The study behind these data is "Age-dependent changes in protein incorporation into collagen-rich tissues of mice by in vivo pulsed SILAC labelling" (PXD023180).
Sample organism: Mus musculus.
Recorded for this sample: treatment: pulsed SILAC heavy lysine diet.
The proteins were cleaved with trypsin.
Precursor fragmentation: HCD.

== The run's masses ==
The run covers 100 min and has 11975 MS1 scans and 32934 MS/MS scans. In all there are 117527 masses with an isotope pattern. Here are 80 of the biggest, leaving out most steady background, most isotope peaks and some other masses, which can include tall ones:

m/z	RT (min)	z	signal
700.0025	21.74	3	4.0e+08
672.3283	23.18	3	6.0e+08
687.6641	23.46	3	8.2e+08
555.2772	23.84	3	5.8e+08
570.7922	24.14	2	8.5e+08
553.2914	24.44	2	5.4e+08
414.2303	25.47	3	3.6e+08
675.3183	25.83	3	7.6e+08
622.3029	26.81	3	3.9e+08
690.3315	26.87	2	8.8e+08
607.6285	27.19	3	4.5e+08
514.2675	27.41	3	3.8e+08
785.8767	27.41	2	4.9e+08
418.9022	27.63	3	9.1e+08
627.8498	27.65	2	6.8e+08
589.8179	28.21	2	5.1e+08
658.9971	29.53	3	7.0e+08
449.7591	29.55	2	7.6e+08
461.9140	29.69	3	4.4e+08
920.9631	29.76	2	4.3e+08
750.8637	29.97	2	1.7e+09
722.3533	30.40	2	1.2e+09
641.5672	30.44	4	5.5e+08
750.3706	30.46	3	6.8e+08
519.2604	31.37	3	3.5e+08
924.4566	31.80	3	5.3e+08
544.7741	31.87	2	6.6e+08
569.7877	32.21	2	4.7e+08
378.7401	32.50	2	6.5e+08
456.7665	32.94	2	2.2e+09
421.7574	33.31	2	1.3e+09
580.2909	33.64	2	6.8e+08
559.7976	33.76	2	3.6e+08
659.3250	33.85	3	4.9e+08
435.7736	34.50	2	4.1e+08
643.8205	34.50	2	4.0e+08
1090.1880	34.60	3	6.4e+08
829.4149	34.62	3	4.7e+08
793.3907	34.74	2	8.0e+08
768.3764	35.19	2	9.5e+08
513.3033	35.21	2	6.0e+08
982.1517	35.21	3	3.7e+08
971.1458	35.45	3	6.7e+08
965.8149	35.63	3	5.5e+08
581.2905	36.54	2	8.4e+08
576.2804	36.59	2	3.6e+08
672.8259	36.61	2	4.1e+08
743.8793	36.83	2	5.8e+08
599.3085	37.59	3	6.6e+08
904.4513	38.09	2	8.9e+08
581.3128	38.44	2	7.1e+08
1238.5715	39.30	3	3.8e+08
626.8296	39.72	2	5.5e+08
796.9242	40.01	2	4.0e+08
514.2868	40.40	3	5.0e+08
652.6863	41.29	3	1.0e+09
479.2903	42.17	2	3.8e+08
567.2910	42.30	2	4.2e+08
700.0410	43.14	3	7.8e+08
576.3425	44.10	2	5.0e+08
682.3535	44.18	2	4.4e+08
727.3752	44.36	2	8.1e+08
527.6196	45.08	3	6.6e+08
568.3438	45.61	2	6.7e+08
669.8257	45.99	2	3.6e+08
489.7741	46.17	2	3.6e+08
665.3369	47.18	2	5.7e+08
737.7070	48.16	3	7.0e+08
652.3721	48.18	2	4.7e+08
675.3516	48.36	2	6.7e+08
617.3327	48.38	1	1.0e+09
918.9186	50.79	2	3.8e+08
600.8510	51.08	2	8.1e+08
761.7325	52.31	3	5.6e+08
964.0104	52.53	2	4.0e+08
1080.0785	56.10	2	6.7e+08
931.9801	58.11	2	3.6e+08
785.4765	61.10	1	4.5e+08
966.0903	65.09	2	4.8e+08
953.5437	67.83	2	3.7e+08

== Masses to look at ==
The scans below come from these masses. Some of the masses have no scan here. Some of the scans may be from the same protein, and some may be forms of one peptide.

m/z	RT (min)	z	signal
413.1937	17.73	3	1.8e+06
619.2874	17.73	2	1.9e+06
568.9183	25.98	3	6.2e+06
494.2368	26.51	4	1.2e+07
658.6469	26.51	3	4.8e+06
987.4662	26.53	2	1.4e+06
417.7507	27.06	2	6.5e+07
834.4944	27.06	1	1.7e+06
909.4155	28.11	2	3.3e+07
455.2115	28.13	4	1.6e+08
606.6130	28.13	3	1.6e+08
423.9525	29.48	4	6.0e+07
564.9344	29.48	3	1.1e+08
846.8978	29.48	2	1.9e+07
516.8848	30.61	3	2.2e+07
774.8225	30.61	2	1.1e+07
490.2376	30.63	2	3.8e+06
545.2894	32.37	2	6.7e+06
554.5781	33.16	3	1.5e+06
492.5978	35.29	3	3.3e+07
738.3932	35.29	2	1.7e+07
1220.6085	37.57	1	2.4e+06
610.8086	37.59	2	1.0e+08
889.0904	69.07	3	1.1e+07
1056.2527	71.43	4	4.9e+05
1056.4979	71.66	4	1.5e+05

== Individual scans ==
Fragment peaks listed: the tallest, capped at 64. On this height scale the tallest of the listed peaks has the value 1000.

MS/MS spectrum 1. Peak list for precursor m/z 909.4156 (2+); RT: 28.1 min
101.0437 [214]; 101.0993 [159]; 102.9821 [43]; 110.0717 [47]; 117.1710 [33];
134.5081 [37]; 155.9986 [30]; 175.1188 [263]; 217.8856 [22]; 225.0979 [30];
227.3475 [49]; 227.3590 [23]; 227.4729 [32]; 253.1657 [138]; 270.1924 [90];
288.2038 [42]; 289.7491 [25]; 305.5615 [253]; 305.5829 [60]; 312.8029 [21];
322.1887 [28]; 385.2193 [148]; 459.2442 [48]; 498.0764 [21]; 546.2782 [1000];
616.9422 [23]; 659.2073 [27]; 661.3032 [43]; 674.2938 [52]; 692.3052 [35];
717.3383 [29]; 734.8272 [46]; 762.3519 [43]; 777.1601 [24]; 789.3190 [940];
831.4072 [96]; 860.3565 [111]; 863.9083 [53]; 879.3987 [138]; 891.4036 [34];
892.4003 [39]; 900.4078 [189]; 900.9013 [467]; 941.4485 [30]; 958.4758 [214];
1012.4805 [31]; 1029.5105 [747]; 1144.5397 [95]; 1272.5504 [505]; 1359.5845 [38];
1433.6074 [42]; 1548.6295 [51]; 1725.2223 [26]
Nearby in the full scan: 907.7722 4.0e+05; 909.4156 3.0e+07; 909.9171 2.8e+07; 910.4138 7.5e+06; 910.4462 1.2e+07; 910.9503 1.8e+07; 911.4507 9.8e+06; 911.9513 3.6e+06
Ranking:
1) LRDC[Carbamidomethyl]EDAPVTDSHFR - almost certain, 99%
Protein: Cartilage intermediate layer protein 2 (Cilp2, D3Z7H8)
Identified fragments: 546.2782 = y4 | 789.3190 = b6 | 1029.5105 = y9 | 1272.5504 = b11 | 900.9013 = p-NH3^2 | 175.1188 = y1 | 958.4758 = y8 | 900.4078 = p-H2O^2 | 385.2193 = b3 | 253.1657 = b2-NH3 | 860.3565 = b7 | 1144.5397 = y10 | 270.1924 = b2 | 674.2938 = b5 | 1548.6295 = y13 | 459.2442 = y3 | 110.0717 = H immonium | 661.3032 = y5 | 762.3519 = y6 | 1433.6074 = y12 | 1359.5845 = b12 | 1012.4805 = y9-NH3 | 225.0979 = internal SH | 941.4485 = y8-NH3 | 322.1887 = y2

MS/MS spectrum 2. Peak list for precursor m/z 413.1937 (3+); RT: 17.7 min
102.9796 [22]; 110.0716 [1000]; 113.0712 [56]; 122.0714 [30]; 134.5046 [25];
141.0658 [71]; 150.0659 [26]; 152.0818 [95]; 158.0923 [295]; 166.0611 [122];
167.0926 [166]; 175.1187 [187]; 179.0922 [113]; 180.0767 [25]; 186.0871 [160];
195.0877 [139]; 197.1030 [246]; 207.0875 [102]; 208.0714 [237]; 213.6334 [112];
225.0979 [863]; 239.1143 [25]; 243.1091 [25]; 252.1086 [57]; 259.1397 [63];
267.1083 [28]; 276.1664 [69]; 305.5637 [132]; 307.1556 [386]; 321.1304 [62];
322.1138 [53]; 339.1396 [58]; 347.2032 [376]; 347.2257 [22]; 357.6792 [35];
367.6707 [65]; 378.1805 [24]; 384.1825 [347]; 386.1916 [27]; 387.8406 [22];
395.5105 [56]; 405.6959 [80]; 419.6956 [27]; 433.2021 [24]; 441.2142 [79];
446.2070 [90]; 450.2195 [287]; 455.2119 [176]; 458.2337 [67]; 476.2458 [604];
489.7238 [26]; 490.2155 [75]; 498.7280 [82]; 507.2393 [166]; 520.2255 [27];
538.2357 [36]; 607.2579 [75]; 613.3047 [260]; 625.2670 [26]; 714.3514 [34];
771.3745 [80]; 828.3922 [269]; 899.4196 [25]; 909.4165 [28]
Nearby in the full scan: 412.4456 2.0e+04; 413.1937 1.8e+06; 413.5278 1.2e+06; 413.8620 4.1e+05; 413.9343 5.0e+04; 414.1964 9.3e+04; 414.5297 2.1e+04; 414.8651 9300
Ranking:
1) SHNAGGTHEATR - almost certain, 99%
Protein: Cartilage intermediate layer protein 2 (Cilp2, D3Z7H8)
Identified fragments: 110.0716 = H immonium | 225.0979 = b2 | 476.2458 = y4 | 307.1556 = y5^2 | 347.2032 = y3 | 384.1825 = y11^3 | 158.0923 = y1-NH3 | 450.2195 = y9^2 | 828.3922 = y8 | 613.3047 = y5 | 197.1030 = a2 | 175.1187 = y1 | 507.2393 = y10^2 | 186.0871 = internal NA | 207.0875 = b2-H2O | 498.7280 = y10-NH3^2 | 405.6959 = y8-H2O^2 | 771.3745 = y7 | 441.2142 = y9-H2O^2 | 607.2579 = b7-H2O | 276.1664 = y2 | 458.2337 = y4-H2O | 259.1397 = y2-NH3 | 321.1304 = b3-H2O | 339.1396 = b3 | 252.1086 = internal HN | 322.1138 = b3-NH3 | 357.6792 = y6^2 | 714.3514 = y6 | 267.1083 = internal HE | 386.1916 = y7^2 | 625.2670 = b7 | 243.1091 = internal NAG | 239.1143 = internal TH

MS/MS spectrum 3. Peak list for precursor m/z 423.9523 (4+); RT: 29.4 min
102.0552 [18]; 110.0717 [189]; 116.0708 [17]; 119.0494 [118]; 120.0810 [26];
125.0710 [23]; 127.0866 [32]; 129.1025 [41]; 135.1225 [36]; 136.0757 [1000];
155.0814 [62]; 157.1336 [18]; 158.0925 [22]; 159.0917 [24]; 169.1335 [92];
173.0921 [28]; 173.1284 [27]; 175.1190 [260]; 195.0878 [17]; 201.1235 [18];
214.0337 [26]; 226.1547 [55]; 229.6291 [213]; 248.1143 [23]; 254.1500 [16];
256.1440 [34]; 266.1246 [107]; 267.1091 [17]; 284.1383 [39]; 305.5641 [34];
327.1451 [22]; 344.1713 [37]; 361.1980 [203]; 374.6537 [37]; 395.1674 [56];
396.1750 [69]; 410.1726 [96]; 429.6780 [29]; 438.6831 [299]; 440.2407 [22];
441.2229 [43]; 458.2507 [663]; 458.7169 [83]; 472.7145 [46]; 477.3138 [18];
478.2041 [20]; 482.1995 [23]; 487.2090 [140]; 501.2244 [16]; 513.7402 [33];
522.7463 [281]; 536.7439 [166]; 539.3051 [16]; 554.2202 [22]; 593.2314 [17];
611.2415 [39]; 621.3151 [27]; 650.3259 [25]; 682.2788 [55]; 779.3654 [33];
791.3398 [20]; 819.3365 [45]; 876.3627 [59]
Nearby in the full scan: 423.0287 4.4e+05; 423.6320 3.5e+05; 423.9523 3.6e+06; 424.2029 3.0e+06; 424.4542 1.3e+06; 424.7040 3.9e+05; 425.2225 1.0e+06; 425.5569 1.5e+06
Ranking:
1) AGHESEAHGPVYPWR - almost certain, 99%
Protein: Cartilage intermediate layer protein 2 (Cilp2, D3Z7H8)
Identified fragments: 136.0757 = Y immonium | 458.2507 = y3 | 438.6831 = b9^2 | 175.1190 = y1 | 229.6291 = y3^2 | 361.1980 = y2 | 110.0717 = H immonium | 536.7439 = b11^2 | 487.2090 = b10^2 | 266.1246 = b3 | 410.1726 = b8^2 | 155.0814 = internal GP | 876.3627 = b9 | 395.1674 = b4 | 682.2788 = b7 | 819.3365 = b8 | 441.2229 = y3-NH3 | 611.2415 = b6 | 284.1383 = internal PW | 344.1713 = y2-NH3 | 256.1440 = internal PW-CO | 127.0866 = internal GP-CO | 429.6780 = b9-H2O^2 | 621.3151 = y4 | 159.0917 = W immonium | 248.1143 = b3-H2O | 482.1995 = b5 | 440.2407 = y3-H2O | 158.0925 = y1-NH3 | 478.2041 = b10-H2O^2 | 791.3398 = a8 | 102.0552 = E immonium | 195.0878 = internal GH | 267.1091 = internal HE | 593.2314 = b6-H2O | 254.1500 = internal GPV

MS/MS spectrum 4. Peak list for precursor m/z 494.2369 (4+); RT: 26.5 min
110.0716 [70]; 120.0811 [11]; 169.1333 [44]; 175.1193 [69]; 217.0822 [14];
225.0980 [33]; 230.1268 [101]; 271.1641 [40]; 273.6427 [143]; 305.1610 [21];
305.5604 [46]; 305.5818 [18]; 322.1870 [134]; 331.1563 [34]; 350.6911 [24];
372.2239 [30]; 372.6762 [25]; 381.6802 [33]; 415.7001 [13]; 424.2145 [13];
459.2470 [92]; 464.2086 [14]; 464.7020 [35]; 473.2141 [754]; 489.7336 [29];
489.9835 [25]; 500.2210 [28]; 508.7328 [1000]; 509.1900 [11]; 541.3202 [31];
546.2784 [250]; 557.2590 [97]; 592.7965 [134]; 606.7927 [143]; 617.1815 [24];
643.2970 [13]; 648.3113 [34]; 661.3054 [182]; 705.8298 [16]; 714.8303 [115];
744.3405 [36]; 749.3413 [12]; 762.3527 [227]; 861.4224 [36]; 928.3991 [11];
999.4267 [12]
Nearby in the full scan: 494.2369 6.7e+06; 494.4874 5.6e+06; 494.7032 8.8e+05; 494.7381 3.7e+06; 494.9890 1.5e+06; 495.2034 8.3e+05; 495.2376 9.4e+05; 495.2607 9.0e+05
Against scan 1, the neutral mass is about 156.10 Da heavier. The peaks in common include that scan's y1, y2, y3, y4, y5 and y6. Moved by the same mass: scan 1's b3 to 541.3202 (b4 here).
Ranking:
1) RLRDC[Carbamidomethyl]EDAPVTDSHFR - almost certain, 99%
Protein: Cartilage intermediate layer protein 2 (Cilp2, D3Z7H8)
Identified fragments: 508.7328 = b8^2 | 473.2141 = b7^2 | 546.2784 = y4 | 762.3527 = y6 | 661.3054 = y5 | 273.6427 = y4^2 | 606.7927 = b10^2 | 322.1870 = y2 | 714.8303 = b12^2 | 230.1268 = y3^2 | 557.2590 = b9^2 | 459.2470 = y3 | 110.0716 = H immonium | 175.1193 = y1 | 271.1641 = b4^2 | 744.3405 = y6-H2O | 861.4224 = y7 | 464.7020 = b7-NH3^2 | 648.3113 = b11-H2O^2 | 331.1563 = y5^2 | 225.0980 = internal SH | 381.6802 = y6^2 | 541.3202 = b4 | 489.7336 = p-H2O^4 | 500.2210 = b8-NH3^2 | 489.9835 = p-NH3^4 | 372.6762 = y6-H2O^2 | 305.1610 = y2-NH3 | 705.8298 = b12-H2O^2 | 217.0822 = internal TD | 464.2086 = b7-H2O^2 | 415.7001 = b6^2 | 643.2970 = y5-H2O | 749.3413 = b13-H2O^2 | 999.4267 = b8-NH3 | 928.3991 = b7-NH3 | 120.0811 = F immonium

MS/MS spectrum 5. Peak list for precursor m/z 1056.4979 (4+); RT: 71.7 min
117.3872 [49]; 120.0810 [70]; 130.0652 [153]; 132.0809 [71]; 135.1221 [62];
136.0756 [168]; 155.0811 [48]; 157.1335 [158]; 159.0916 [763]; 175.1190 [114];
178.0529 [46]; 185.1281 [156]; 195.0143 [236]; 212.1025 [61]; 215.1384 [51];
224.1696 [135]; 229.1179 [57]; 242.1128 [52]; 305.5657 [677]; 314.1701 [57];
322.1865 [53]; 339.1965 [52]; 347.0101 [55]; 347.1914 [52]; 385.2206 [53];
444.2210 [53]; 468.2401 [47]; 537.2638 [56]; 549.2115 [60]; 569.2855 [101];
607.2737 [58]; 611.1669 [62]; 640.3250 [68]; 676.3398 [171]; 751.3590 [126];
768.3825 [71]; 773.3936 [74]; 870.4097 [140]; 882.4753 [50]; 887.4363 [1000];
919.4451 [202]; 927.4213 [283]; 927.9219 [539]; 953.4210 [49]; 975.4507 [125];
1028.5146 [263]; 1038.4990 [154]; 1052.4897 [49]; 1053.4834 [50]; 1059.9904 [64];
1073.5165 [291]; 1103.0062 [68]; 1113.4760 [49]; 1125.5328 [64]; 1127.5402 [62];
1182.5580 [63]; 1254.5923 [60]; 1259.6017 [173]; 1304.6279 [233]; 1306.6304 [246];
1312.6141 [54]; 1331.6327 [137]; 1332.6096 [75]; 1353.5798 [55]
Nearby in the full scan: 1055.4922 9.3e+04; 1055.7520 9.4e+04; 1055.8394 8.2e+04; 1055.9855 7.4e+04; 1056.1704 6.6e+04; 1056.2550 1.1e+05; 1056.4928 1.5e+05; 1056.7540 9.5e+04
Ranking:
1) VEADKYEYDVVPFHEGAPASWTGDLLAWWPNPQEFR via the M+3 peak - highly likely, 90%
Protein: Cartilage intermediate layer protein 2 (Cilp2, D3Z7H8)
Identified fragments: 887.4363 = y7 | 159.0916 = W immonium | 1073.5165 = y8 | 1259.6017 = y9 | 676.3398 = y5 | 136.0756 = Y immonium | 870.4097 = y7-NH3 | 975.4507 = b17^2 | 175.1190 = y1 | 1332.6096 = b24^2 | 120.0810 = F immonium | 1103.0062 = b20^2 | 1127.5402 = y19-NH3^2 | 229.1179 = b2 | 314.1701 = internal DVV | 537.2638 = y8^2 | 1312.6141 = y10-H2O | 322.1865 = y2 | 444.2210 = y7^2 | 1113.4760 = b9

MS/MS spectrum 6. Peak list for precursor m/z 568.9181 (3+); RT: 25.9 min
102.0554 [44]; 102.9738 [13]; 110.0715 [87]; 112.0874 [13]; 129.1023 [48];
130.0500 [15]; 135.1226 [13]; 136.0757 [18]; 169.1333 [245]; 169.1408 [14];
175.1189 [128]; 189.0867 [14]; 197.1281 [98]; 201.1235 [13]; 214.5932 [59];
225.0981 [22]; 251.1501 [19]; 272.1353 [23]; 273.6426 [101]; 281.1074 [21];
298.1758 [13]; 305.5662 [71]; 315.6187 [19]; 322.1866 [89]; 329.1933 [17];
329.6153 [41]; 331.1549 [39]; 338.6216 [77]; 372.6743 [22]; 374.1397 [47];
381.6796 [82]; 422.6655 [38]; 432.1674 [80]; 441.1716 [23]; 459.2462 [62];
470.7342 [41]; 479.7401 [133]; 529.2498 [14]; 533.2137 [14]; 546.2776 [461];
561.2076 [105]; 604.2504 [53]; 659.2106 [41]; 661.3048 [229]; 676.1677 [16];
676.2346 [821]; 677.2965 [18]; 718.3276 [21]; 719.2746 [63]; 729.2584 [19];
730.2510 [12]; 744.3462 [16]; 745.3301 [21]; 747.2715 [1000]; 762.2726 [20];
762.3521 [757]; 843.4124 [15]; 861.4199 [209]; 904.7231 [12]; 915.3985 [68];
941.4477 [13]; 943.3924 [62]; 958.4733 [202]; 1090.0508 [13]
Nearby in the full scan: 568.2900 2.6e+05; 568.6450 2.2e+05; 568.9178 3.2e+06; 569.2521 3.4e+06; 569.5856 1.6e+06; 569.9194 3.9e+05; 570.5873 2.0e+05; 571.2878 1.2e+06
Against scan 1, the neutral mass is about 113.08 Da lighter. Recurring here: that scan's y1, y2, y3, y4, y5, y6 and y8. Moved by the same mass: scan 1's b3 to 272.1353 (b2 here), b5 to 561.2076 (b4 here), b6 to 676.2346 (b5 here), b7 to 747.2715 (b6 here).
Ranking:
1) RDC[Carbamidomethyl]EDAPVTDSHFR - almost certain, 99%
Protein: Cartilage intermediate layer protein 2 (Cilp2, D3Z7H8)
Identified fragments: 747.2715 = b6 | 676.2346 = b5 | 762.3521 = y6 | 546.2776 = y4 | 169.1333 = internal PV-CO | 661.3048 = y5 | 861.4199 = y7 | 958.4733 = y8 | 479.7401 = y8^2 | 175.1189 = y1 | 561.2076 = b4 | 273.6426 = y4^2 | 197.1281 = internal PV | 322.1866 = y2 | 110.0715 = H immonium | 381.6796 = y6^2 | 432.1674 = b3 | 338.6216 = b5^2 | 915.3985 = a8 | 719.2746 = a6 | 459.2462 = y3 | 943.3924 = b8 | 374.1397 = b6^2 | 102.0554 = E immonium | 329.6153 = b5-H2O^2 | 470.7342 = y8-H2O^2 | 659.2106 = b5-NH3 | 331.1549 = y5^2 | 422.6655 = b7^2 | 272.1353 = b2 | 441.1716 = internal TDSH | 372.6743 = y6-H2O^2 | 225.0981 = internal SH | 745.3301 = y6-NH3 | 281.1074 = b4^2 | 729.2584 = b6-H2O | 744.3462 = y6-H2O | 843.4124 = y7-H2O | 529.2498 = y4-NH3 | 533.2137 = a4 | 941.4477 = y8-NH3 | 112.0874 = R-NH3 immonium | 298.1758 = internal PVT | 201.1235 = internal VT | 730.2510 = b6-NH3

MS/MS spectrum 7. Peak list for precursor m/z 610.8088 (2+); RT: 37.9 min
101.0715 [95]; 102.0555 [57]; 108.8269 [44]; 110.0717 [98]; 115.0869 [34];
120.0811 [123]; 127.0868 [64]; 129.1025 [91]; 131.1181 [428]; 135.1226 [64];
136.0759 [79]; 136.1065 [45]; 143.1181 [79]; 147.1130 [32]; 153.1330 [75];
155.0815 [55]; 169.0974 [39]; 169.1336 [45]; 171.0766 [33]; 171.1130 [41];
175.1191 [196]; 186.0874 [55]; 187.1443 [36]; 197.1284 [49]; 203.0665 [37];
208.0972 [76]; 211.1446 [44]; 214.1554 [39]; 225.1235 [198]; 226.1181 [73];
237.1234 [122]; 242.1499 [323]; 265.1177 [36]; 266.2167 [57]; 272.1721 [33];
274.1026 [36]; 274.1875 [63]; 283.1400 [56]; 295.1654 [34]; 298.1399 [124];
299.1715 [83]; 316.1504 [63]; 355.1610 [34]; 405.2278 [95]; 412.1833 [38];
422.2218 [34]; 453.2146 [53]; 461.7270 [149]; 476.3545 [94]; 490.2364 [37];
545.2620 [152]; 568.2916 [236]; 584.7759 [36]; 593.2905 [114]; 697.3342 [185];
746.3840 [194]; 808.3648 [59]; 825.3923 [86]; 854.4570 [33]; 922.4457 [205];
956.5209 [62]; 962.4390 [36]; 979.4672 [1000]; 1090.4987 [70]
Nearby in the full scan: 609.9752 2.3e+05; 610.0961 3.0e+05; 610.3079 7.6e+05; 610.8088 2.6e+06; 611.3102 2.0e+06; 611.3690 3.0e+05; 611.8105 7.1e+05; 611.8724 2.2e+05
Ranking:
1) LQGPQEYMVR - almost certain, 99%
Protein: Cartilage intermediate layer protein 2 (Cilp2, D3Z7H8)
Identified fragments: 979.4672 = y8 | 242.1499 = b2 | 568.2916 = y4 | 922.4457 = y7 | 225.1235 = b2-NH3 | 175.1191 = y1 | 697.3342 = y5 | 545.2620 = y9-H2O^2 | 461.7270 = y7^2 | 405.2278 = y3 | 101.0715 = Q immonium | 825.3923 = y6 | 299.1715 = b3 | 136.0759 = Y immonium | 226.1181 = internal PQ | 1090.4987 = y9-NH3 | 127.0868 = internal GP-CO | 274.1875 = y2 | 808.3648 = y6-NH3 | 102.0555 = E immonium | 283.1400 = internal QGP | 155.0815 = internal GP | 186.0874 = internal QG | 453.2146 = y7-NH3^2 | 214.1554 = a2 | 412.1833 = internal GPQE | 490.2364 = y8^2 | 962.4390 = y8-NH3 | 355.1610 = internal PQE

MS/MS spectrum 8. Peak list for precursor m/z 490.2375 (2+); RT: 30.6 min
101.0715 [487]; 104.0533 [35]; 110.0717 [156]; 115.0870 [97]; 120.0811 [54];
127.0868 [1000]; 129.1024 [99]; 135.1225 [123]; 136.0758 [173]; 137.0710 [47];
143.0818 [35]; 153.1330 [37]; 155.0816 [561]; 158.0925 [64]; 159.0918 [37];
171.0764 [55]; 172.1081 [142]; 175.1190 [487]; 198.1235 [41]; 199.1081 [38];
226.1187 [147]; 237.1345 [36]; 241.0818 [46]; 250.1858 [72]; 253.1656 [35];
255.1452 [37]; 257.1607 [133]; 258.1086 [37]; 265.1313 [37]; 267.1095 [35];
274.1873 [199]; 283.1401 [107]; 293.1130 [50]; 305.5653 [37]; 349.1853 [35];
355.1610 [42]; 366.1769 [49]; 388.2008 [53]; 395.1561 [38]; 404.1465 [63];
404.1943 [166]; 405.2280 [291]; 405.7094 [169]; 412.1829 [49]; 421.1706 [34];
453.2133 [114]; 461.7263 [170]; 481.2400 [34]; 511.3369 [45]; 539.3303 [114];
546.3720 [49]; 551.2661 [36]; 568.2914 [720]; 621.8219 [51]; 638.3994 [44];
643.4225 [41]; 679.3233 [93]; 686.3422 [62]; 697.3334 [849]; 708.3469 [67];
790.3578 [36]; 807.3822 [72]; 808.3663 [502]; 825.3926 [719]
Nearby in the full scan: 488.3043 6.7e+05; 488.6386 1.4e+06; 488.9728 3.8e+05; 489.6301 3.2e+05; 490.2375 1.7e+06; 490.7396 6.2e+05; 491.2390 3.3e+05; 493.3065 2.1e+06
Against scan 7, this peptide measures about 241.14 Da lighter. Recurring here: that scan's y1, y2, y3, y4, y5, y6 and y7^2.
Ranking:
1) GPQEYMVR - almost certain, 99%
Protein: Cartilage intermediate layer protein 2 (Cilp2, D3Z7H8)
Identified fragments: 127.0868 = a2 | 697.3334 = y5 | 568.2914 = y4 | 825.3926 = y6 | 155.0816 = b2 | 808.3663 = y6-NH3 | 101.0715 = Q immonium | 175.1190 = y1 | 405.2280 = y3 | 274.1873 = y2 | 136.0758 = Y immonium | 461.7263 = y7^2 | 404.1943 = y6-H2O^2 | 226.1187 = internal PQ | 257.1607 = y2-NH3 | 453.2133 = y7-NH3^2 | 283.1401 = b3 | 679.3233 = y5-H2O | 807.3822 = y6-H2O | 158.0925 = y1-NH3 | 388.2008 = y3-NH3 | 293.1130 = internal EY | 412.1829 = b4 | 137.0710 = b2-H2O | 355.1610 = internal PQE | 198.1235 = internal PQ-CO | 395.1561 = b4-NH3 | 258.1086 = internal QE | 255.1452 = a3 | 265.1313 = b3-H2O | 551.2661 = y4-NH3 | 104.0533 = M immonium | 421.1706 = internal QEY

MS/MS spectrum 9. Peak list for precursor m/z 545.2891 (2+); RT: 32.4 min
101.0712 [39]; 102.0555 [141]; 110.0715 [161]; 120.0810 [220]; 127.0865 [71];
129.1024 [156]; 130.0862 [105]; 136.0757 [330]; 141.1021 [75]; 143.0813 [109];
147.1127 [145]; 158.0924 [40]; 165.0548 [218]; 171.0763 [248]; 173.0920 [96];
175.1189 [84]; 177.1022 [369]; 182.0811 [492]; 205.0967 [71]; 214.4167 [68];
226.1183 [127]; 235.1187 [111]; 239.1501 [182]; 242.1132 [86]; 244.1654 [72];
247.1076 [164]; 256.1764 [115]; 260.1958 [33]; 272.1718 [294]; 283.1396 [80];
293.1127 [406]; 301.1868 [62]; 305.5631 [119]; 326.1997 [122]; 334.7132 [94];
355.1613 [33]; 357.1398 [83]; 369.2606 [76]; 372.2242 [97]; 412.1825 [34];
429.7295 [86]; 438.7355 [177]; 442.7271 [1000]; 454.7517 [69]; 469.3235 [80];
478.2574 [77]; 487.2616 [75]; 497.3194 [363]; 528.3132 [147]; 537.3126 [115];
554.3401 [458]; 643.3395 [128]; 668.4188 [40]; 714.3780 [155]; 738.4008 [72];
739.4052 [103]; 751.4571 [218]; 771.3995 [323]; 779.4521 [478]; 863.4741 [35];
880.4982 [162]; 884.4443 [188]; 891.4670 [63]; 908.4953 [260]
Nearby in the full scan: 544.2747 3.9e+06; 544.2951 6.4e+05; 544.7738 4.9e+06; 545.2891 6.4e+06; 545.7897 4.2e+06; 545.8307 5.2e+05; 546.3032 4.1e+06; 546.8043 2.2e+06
Ranking:
1) VRLQGPQEY - almost certain, 99%
Protein: Cartilage intermediate layer protein 2 (Cilp2, D3Z7H8)
Identified fragments: 182.0811 = y1 | 779.4521 = b7 | 554.3401 = b5 | 293.1127 = y2-H2O | 497.3194 = b4 | 136.0757 = Y immonium | 908.4953 = b8 | 751.4571 = a7 | 239.1501 = b2-NH3 | 880.4982 = a8 | 102.0555 = E immonium | 326.1997 = b6^2 | 256.1764 = b2 | 537.3126 = b5-NH3 | 469.3235 = a4 | 283.1396 = internal QGP | 369.2606 = b3 | 454.7517 = b8^2 | 891.4670 = b8-NH3 | 101.0712 = Q immonium | 412.1825 = internal GPQE | 355.1613 = internal PQE

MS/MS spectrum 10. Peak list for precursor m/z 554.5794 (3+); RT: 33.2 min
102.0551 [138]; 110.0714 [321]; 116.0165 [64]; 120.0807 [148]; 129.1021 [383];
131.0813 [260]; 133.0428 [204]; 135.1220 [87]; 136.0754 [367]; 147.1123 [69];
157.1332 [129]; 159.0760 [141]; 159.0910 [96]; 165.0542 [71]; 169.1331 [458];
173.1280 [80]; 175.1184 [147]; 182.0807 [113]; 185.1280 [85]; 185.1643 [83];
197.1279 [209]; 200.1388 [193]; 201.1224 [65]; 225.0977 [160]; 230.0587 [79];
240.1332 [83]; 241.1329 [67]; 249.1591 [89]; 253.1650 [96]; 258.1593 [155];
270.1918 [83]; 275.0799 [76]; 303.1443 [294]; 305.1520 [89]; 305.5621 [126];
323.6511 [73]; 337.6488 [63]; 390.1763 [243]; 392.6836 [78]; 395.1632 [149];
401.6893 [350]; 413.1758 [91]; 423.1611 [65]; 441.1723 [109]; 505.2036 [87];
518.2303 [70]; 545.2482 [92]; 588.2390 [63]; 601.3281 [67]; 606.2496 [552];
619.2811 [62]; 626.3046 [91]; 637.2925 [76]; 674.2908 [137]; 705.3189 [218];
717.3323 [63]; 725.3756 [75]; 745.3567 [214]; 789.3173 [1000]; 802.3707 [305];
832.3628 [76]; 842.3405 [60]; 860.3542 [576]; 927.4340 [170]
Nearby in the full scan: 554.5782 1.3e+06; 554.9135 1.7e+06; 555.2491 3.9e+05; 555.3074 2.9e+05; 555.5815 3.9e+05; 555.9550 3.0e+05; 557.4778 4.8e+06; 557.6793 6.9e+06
Relative to scan 1, the neutral mass is about 156.10 Da lighter. Shared peaks include scan 1's b2, b5, b6 and b7. Moved by the same mass: scan 1's y3 to 303.1443 (y2 here), y4 to 390.1763 (y3 here), y5 to 505.2036 (y4 here), y6 to 606.2496 (y5 here), y8 to 802.3707 (y7 here).
Ranking:
1) LRDC[Carbamidomethyl]EDAPVTDSHF - almost certain, 99%
Protein: Cartilage intermediate layer protein 2 (Cilp2, D3Z7H8)
Identified fragments: 789.3173 = b6 | 860.3542 = b7 | 606.2496 = y5 | 169.1331 = internal PV-CO | 401.6893 = y7^2 | 110.0714 = H immonium | 802.3707 = y7 | 303.1443 = y2 | 390.1763 = y3 | 705.3189 = y6 | 197.1279 = internal PV | 133.0428 = C(cam) immonium | 225.0977 = internal SH | 395.1632 = b6^2 | 120.0807 = F immonium | 102.0551 = E immonium | 674.2908 = b5 | 441.1723 = internal TDSH | 253.1650 = b2-NH3 | 545.2482 = b4 | 505.2036 = y4 | 270.1918 = b2 | 173.1280 = internal VT-CO | 392.6836 = y7-H2O^2 | 832.3628 = a7 | 637.2925 = internal PVTDSH | 201.1224 = internal VT | 337.6488 = b5^2 | 588.2390 = y5-H2O | 842.3405 = b7-H2O

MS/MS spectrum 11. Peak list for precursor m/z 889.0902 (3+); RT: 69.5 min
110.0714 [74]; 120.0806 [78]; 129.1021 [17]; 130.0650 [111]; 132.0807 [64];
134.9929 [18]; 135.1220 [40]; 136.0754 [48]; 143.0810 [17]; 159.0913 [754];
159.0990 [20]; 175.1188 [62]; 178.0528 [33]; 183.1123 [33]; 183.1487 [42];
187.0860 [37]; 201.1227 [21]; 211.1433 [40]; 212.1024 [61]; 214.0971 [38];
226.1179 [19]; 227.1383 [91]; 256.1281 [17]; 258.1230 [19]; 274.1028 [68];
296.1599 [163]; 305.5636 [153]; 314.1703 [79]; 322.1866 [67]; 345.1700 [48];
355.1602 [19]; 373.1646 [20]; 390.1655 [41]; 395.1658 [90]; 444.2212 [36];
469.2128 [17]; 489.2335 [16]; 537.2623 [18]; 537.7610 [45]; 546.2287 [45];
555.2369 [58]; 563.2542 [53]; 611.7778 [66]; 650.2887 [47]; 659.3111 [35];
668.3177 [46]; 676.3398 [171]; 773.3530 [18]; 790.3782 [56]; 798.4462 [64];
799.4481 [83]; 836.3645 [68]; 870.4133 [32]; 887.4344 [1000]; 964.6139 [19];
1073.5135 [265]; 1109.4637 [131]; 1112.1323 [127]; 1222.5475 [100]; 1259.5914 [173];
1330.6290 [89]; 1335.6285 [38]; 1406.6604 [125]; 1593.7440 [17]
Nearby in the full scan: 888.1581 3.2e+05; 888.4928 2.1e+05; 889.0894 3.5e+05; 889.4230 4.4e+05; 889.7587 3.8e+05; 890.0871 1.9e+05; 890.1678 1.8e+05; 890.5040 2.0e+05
Ranking:
1) HEGAPASWTGDLLAWWPNPQEFR - almost certain, 99%
Protein: Cartilage intermediate layer protein 2 (Cilp2, D3Z7H8)
Identified fragments: 887.4344 = y7 | 159.0913 = W immonium | 1073.5135 = y8 | 1259.5914 = y9 | 676.3398 = y5 | 1109.4637 = b11 | 1406.6604 = b14 | 1222.5475 = b12 | 395.1658 = b4 | 1330.6290 = y10 | 120.0806 = F immonium | 110.0714 = H immonium | 836.3645 = b8 | 274.1028 = internal TGD | 322.1866 = y2 | 611.7778 = b12^2 | 175.1188 = y1 | 212.1024 = internal PN | 555.2369 = b11^2 | 790.3782 = y6 | 563.2542 = b6 | 345.1700 = internal WW-CO | 650.2887 = b7 | 668.3177 = b13^2 | 546.2287 = b11-H2O^2 | 1335.6285 = b13 | 444.2212 = y7^2 | 659.3111 = y5-NH3 | 870.4133 = y7-NH3 | 373.1646 = internal WW | 258.1230 = internal AW | 355.1602 = internal PQE | 226.1179 = y3^2 | 773.3530 = y6-NH3 | 537.2623 = y8^2 | 469.2128 = b9^2 | 256.1281 = internal PAS

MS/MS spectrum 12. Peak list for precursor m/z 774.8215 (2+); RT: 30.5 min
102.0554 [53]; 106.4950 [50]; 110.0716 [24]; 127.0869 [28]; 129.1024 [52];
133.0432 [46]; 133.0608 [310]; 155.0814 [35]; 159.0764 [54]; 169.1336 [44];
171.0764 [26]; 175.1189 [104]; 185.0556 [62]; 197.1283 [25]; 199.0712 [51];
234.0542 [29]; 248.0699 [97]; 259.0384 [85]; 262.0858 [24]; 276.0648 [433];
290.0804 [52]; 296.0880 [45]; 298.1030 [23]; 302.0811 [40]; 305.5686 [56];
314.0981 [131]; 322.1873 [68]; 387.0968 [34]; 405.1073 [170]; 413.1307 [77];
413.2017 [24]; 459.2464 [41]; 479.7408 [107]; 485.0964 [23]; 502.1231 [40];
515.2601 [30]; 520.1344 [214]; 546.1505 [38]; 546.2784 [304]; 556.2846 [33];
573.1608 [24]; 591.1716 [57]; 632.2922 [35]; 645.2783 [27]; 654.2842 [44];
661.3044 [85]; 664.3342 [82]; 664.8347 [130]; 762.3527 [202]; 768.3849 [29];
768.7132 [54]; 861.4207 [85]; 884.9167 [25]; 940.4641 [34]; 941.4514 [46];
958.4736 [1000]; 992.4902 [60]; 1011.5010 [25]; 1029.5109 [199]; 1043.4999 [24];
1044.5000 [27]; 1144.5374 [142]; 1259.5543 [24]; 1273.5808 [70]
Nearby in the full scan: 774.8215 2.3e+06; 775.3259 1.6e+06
Relative to scan 6, the neutral mass is about 156.10 Da lighter. The peaks in common include scan 6's y2, y3, y4, y5, y6, y7, y8 and y8^2. Moved by the same mass: scan 6's b3 to 276.0648 (b2 here), b4 to 405.1073 (b3 here), b5 to 520.1344 (b4 here), b6 to 591.1716 (b5 here).
Ranking:
1) DC[Carbamidomethyl]EDAPVTDSHFR - almost certain, 99%
Protein: Cartilage intermediate layer protein 2 (Cilp2, D3Z7H8)
Identified fragments: 958.4736 = y8 | 276.0648 = b2 | 546.2784 = y4 | 520.1344 = b4 | 762.3527 = y6 | 1029.5109 = y9 | 405.1073 = b3 | 1144.5374 = y10 | 479.7408 = y8^2 | 175.1189 = y1 | 248.0699 = a2 | 661.3044 = y5 | 861.4207 = y7 | 1273.5808 = y11 | 322.1873 = y2 | 591.1716 = b5 | 102.0554 = E immonium | 290.0804 = internal C[Carbamidomethyl]E | 941.4514 = y8-NH3 | 133.0432 = C(cam) immonium | 169.1336 = internal PV-CO | 459.2464 = y3 | 502.1231 = b4-H2O | 387.0968 = b3-H2O | 940.4641 = y8-H2O | 515.2601 = y9^2 | 197.1283 = internal PV | 1011.5010 = y9-H2O | 573.1608 = b5-H2O | 262.0858 = internal C[Carbamidomethyl]E-CO | 413.2017 = internal PVTD | 110.0716 = H immonium

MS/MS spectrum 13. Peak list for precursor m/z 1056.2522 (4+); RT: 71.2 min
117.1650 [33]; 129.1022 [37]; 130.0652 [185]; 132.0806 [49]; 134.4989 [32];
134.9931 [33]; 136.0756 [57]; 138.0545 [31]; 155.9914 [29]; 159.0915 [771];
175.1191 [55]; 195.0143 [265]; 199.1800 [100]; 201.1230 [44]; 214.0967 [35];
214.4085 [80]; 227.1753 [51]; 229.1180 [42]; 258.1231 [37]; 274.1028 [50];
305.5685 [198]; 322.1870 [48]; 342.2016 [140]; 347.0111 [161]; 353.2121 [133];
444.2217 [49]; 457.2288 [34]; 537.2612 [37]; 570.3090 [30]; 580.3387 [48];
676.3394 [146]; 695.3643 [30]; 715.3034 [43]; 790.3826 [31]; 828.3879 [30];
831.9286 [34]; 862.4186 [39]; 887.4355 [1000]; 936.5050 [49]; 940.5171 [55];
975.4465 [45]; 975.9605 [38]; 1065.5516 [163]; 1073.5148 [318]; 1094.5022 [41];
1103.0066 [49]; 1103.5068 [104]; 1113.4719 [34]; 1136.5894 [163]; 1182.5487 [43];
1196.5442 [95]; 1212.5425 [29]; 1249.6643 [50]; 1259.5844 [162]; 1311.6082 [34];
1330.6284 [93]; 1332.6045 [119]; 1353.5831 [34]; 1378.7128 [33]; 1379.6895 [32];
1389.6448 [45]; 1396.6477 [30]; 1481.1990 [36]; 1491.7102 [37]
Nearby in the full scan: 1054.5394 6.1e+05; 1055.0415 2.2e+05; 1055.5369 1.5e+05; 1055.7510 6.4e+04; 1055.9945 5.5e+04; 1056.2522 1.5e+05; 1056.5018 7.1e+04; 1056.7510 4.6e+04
Ranking:
1) VEADKYEYDVVPFHEGAPASWTGDLLAWWPNPQEFR via the M+2 peak - highly likely, 90%
Protein: Cartilage intermediate layer protein 2 (Cilp2, D3Z7H8)
Identified fragments: 887.4355 = y7 | 159.0915 = W immonium | 1073.5148 = y8 | 1259.5844 = y9 | 676.3394 = y5 | 342.2016 = internal DLL | 1332.6045 = b24^2 | 1103.5068 = b20^2 isotope | 199.1800 = internal LL-CO | 1330.6284 = y10 | 136.0756 = Y immonium | 175.1191 = y1 | 227.1753 = internal LL | 274.1028 = internal TGD | 1103.0066 = b20^2 | 444.2217 = y7^2 | 322.1870 = y2 | 975.4465 = b17^2 | 201.1230 = a2 | 229.1180 = b2 | 1094.5022 = b20-NH3^2 | 537.2612 = y8^2 | 258.1231 = internal AW | 1481.1990 = b27^2 | 1113.4719 = b9 | 1311.6082 = b11 | 790.3826 = y6 | 1212.5425 = b10

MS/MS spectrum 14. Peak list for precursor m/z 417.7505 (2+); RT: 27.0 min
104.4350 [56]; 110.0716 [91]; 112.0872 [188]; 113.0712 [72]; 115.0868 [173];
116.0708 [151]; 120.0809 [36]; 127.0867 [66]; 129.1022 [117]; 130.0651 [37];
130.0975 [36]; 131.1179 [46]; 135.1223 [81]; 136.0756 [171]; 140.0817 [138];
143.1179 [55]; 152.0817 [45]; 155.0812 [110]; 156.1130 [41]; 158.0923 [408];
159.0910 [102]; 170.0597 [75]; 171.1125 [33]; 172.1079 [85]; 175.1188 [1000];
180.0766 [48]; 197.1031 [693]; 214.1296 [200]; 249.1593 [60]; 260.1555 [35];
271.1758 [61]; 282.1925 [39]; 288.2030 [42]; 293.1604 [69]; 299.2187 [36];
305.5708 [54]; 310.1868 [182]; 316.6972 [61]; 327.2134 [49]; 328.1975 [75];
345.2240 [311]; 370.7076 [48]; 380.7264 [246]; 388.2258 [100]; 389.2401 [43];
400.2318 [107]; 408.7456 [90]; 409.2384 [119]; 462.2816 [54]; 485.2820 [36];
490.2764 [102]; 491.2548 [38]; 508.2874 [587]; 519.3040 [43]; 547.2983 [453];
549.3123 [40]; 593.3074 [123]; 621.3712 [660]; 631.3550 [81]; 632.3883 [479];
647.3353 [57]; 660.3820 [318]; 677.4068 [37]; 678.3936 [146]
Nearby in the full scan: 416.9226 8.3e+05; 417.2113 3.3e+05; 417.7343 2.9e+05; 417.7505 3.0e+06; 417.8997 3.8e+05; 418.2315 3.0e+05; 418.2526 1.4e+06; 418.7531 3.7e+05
Ranking:
1) GRLYGLR - almost certain, 99%
Protein: Cartilage intermediate layer protein 2 (Cilp2, D3Z7H8)
Identified fragments: 175.1188 = y1 | 197.1031 = b2-NH3 | 621.3712 = y5 | 508.2874 = y4 | 632.3883 = a6 | 547.2983 = b5 | 158.0923 = y1-NH3 | 660.3820 = b6 | 345.2240 = y3 | 380.7264 = y6-NH3^2 | 214.1296 = b2 | 112.0872 = R-NH3 immonium | 310.1868 = b3-NH3 | 136.0756 = Y immonium | 409.2384 = p-NH3^2 | 490.2764 = b4 | 408.7456 = p-H2O^2 | 328.1975 = y3-NH3 | 271.1758 = y2-NH3 | 143.1179 = internal GL-CO | 462.2816 = a4 | 327.2134 = b3 | 389.2401 = y6^2 | 519.3040 = a5 | 288.2030 = y2 | 299.2187 = a3 | 171.1125 = internal GL

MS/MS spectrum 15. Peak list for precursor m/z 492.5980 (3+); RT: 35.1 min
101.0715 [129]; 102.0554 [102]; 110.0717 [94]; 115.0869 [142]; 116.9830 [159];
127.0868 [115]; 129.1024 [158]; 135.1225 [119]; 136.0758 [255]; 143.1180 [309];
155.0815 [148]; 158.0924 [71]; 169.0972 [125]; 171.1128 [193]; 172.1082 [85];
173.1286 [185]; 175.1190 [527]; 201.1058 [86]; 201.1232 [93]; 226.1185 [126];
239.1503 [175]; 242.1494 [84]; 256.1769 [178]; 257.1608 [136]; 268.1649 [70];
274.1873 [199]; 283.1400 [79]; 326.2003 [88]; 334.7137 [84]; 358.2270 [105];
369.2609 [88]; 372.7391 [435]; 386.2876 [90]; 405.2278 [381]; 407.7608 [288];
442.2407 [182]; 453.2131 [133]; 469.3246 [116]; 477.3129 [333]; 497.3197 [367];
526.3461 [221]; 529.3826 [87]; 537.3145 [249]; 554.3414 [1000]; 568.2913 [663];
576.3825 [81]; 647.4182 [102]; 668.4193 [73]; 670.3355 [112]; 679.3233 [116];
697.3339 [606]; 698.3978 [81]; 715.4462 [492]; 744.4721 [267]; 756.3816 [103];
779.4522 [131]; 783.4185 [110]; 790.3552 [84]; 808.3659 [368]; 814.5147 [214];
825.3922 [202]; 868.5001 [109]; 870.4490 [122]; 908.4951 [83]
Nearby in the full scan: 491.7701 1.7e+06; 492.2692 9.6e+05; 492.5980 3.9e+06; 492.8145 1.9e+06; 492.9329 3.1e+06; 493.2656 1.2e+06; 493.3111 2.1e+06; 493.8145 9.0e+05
Relative to scan 7, this peptide measures about 255.17 Da heavier. The peaks in common include scan 7's y1, y2, y3, y4, y5 and y6. Moved by the same mass: scan 7's b2 to 497.3197 (b4 here), b3 to 554.3414 (b5 here).
Ranking:
1) VRLQGPQEYMVR - almost certain, 99%
Protein: Cartilage intermediate layer protein 2 (Cilp2, D3Z7H8)
Identified fragments: 554.3414 = b5 | 568.2913 = y4 | 697.3339 = y5 | 175.1190 = y1 | 405.2278 = y3 | 808.3659 = y6-NH3 | 497.3197 = b4 | 136.0758 = Y immonium | 537.3145 = b5-NH3 | 526.3461 = a5 | 825.3922 = y6 | 274.1873 = y2 | 256.1769 = b2 | 239.1503 = b2-NH3 | 155.0815 = internal GP | 257.1608 = y2-NH3 | 453.2131 = y7-NH3^2 | 779.4522 = b7 | 101.0715 = Q immonium | 226.1185 = internal PQ | 469.3246 = a4 | 679.3233 = y5-H2O | 127.0868 = internal GP-CO | 102.0554 = E immonium | 326.2003 = b6^2 | 369.2609 = b3 | 242.1494 = internal LQ | 908.4951 = b8 | 283.1400 = internal QGP | 158.0924 = y1-NH3

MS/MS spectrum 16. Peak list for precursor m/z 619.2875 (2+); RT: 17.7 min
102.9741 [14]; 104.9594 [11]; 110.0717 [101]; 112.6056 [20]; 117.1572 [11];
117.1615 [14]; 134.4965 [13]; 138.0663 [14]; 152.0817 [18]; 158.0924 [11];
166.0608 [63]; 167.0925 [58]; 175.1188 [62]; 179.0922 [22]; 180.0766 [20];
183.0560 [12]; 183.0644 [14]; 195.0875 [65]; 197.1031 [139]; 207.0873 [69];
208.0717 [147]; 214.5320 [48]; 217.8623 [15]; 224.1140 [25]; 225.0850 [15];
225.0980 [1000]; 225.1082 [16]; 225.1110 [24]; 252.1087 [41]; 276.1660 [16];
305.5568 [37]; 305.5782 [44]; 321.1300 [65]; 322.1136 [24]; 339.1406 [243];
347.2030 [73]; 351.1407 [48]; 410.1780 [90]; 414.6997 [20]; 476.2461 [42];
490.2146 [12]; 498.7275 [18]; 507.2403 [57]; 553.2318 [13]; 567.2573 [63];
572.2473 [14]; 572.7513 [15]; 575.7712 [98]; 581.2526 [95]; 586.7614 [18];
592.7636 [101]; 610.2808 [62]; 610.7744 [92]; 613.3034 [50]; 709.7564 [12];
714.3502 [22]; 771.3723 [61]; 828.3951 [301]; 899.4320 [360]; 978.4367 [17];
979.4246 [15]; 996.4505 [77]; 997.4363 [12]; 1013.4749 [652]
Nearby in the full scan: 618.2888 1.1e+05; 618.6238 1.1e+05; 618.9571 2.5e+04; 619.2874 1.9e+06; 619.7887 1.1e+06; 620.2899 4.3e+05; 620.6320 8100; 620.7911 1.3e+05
The same neutral mass as scan 2, in a different charge state and at about the same time. Shared peaks include that scan's y2, y3, y4, y5, y6, y7, y8 and y10^2.
Ranking:
1) SHNAGGTHEATR - almost certain, 99%
Protein: Cartilage intermediate layer protein 2 (Cilp2, D3Z7H8)
Identified fragments: 225.0980 = b2 | 1013.4749 = y10 | 899.4320 = y9 | 828.3951 = y8 | 339.1406 = b3 | 197.1031 = a2 | 110.0717 = H immonium | 575.7712 = y11^2 | 610.7744 = p-NH3^2 | 410.1780 = b4 | 996.4505 = y10-NH3 | 347.2030 = y3 | 207.0873 = b2-H2O | 321.1300 = b3-H2O | 567.2573 = y11-NH3^2 | 610.2808 = p-H2O^2 | 175.1188 = y1 | 771.3723 = y7 | 507.2403 = y10^2 | 613.3034 = y5 | 476.2461 = y4 | 252.1087 = internal HN | 224.1140 = internal HN-CO | 322.1136 = b3-NH3 | 714.3502 = y6 | 414.6997 = y8^2 | 498.7275 = y10-NH3^2 | 276.1660 = y2 | 158.0924 = y1-NH3

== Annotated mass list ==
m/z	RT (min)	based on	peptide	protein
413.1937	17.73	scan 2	SHNAGGTHEATR	Cilp2
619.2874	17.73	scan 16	SHNAGGTHEATR	Cilp2
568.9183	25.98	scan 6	RDC[Carbamidomethyl]EDAPVTDSHFR	Cilp2
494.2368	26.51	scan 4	RLRDC[Carbamidomethyl]EDAPVTDSHFR	Cilp2
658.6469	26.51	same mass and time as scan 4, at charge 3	RLRDC[Carbamidomethyl]EDAPVTDSHFR	Cilp2
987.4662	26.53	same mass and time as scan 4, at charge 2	RLRDC[Carbamidomethyl]EDAPVTDSHFR	Cilp2
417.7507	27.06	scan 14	GRLYGLR	Cilp2
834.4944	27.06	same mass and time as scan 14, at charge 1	GRLYGLR	Cilp2
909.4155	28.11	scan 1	LRDC[Carbamidomethyl]EDAPVTDSHFR	Cilp2
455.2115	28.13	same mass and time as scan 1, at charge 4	LRDC[Carbamidomethyl]EDAPVTDSHFR	Cilp2
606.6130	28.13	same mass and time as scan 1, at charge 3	LRDC[Carbamidomethyl]EDAPVTDSHFR	Cilp2
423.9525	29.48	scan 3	AGHESEAHGPVYPWR	Cilp2
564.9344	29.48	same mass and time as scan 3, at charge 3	AGHESEAHGPVYPWR	Cilp2
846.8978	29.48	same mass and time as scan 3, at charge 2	AGHESEAHGPVYPWR	Cilp2
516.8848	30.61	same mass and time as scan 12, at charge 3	DC[Carbamidomethyl]EDAPVTDSHFR	Cilp2
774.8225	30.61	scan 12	DC[Carbamidomethyl]EDAPVTDSHFR	Cilp2
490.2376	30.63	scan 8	GPQEYMVR	Cilp2
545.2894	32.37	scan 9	VRLQGPQEY	Cilp2
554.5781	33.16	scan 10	LRDC[Carbamidomethyl]EDAPVTDSHF	Cilp2
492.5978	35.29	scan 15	VRLQGPQEYMVR	Cilp2
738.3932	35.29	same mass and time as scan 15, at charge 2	VRLQGPQEYMVR	Cilp2
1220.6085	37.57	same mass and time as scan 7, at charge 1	LQGPQEYMVR	Cilp2
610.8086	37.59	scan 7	LQGPQEYMVR	Cilp2
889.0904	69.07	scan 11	HEGAPASWTGDLLAWWPNPQEFR	Cilp2
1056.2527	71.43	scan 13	VEADKYEYDVVPFHEGAPASWTGDLLAWWPNPQEFR via the M+2 peak	Cilp2
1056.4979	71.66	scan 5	VEADKYEYDVVPFHEGAPASWTGDLLAWWPNPQEFR via the M+3 peak	Cilp2

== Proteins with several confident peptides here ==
- Scans 1, 2, 3, 4, 5, 6, 7, 8, 9, 10, 11, 12, 13, 14, 15 and 16: 14 peptides of Cartilage intermediate layer protein 2 (Cilp2, D3Z7H8). These scans cover residues 874-904, 908-943 and 949-979 of its 1162 residues.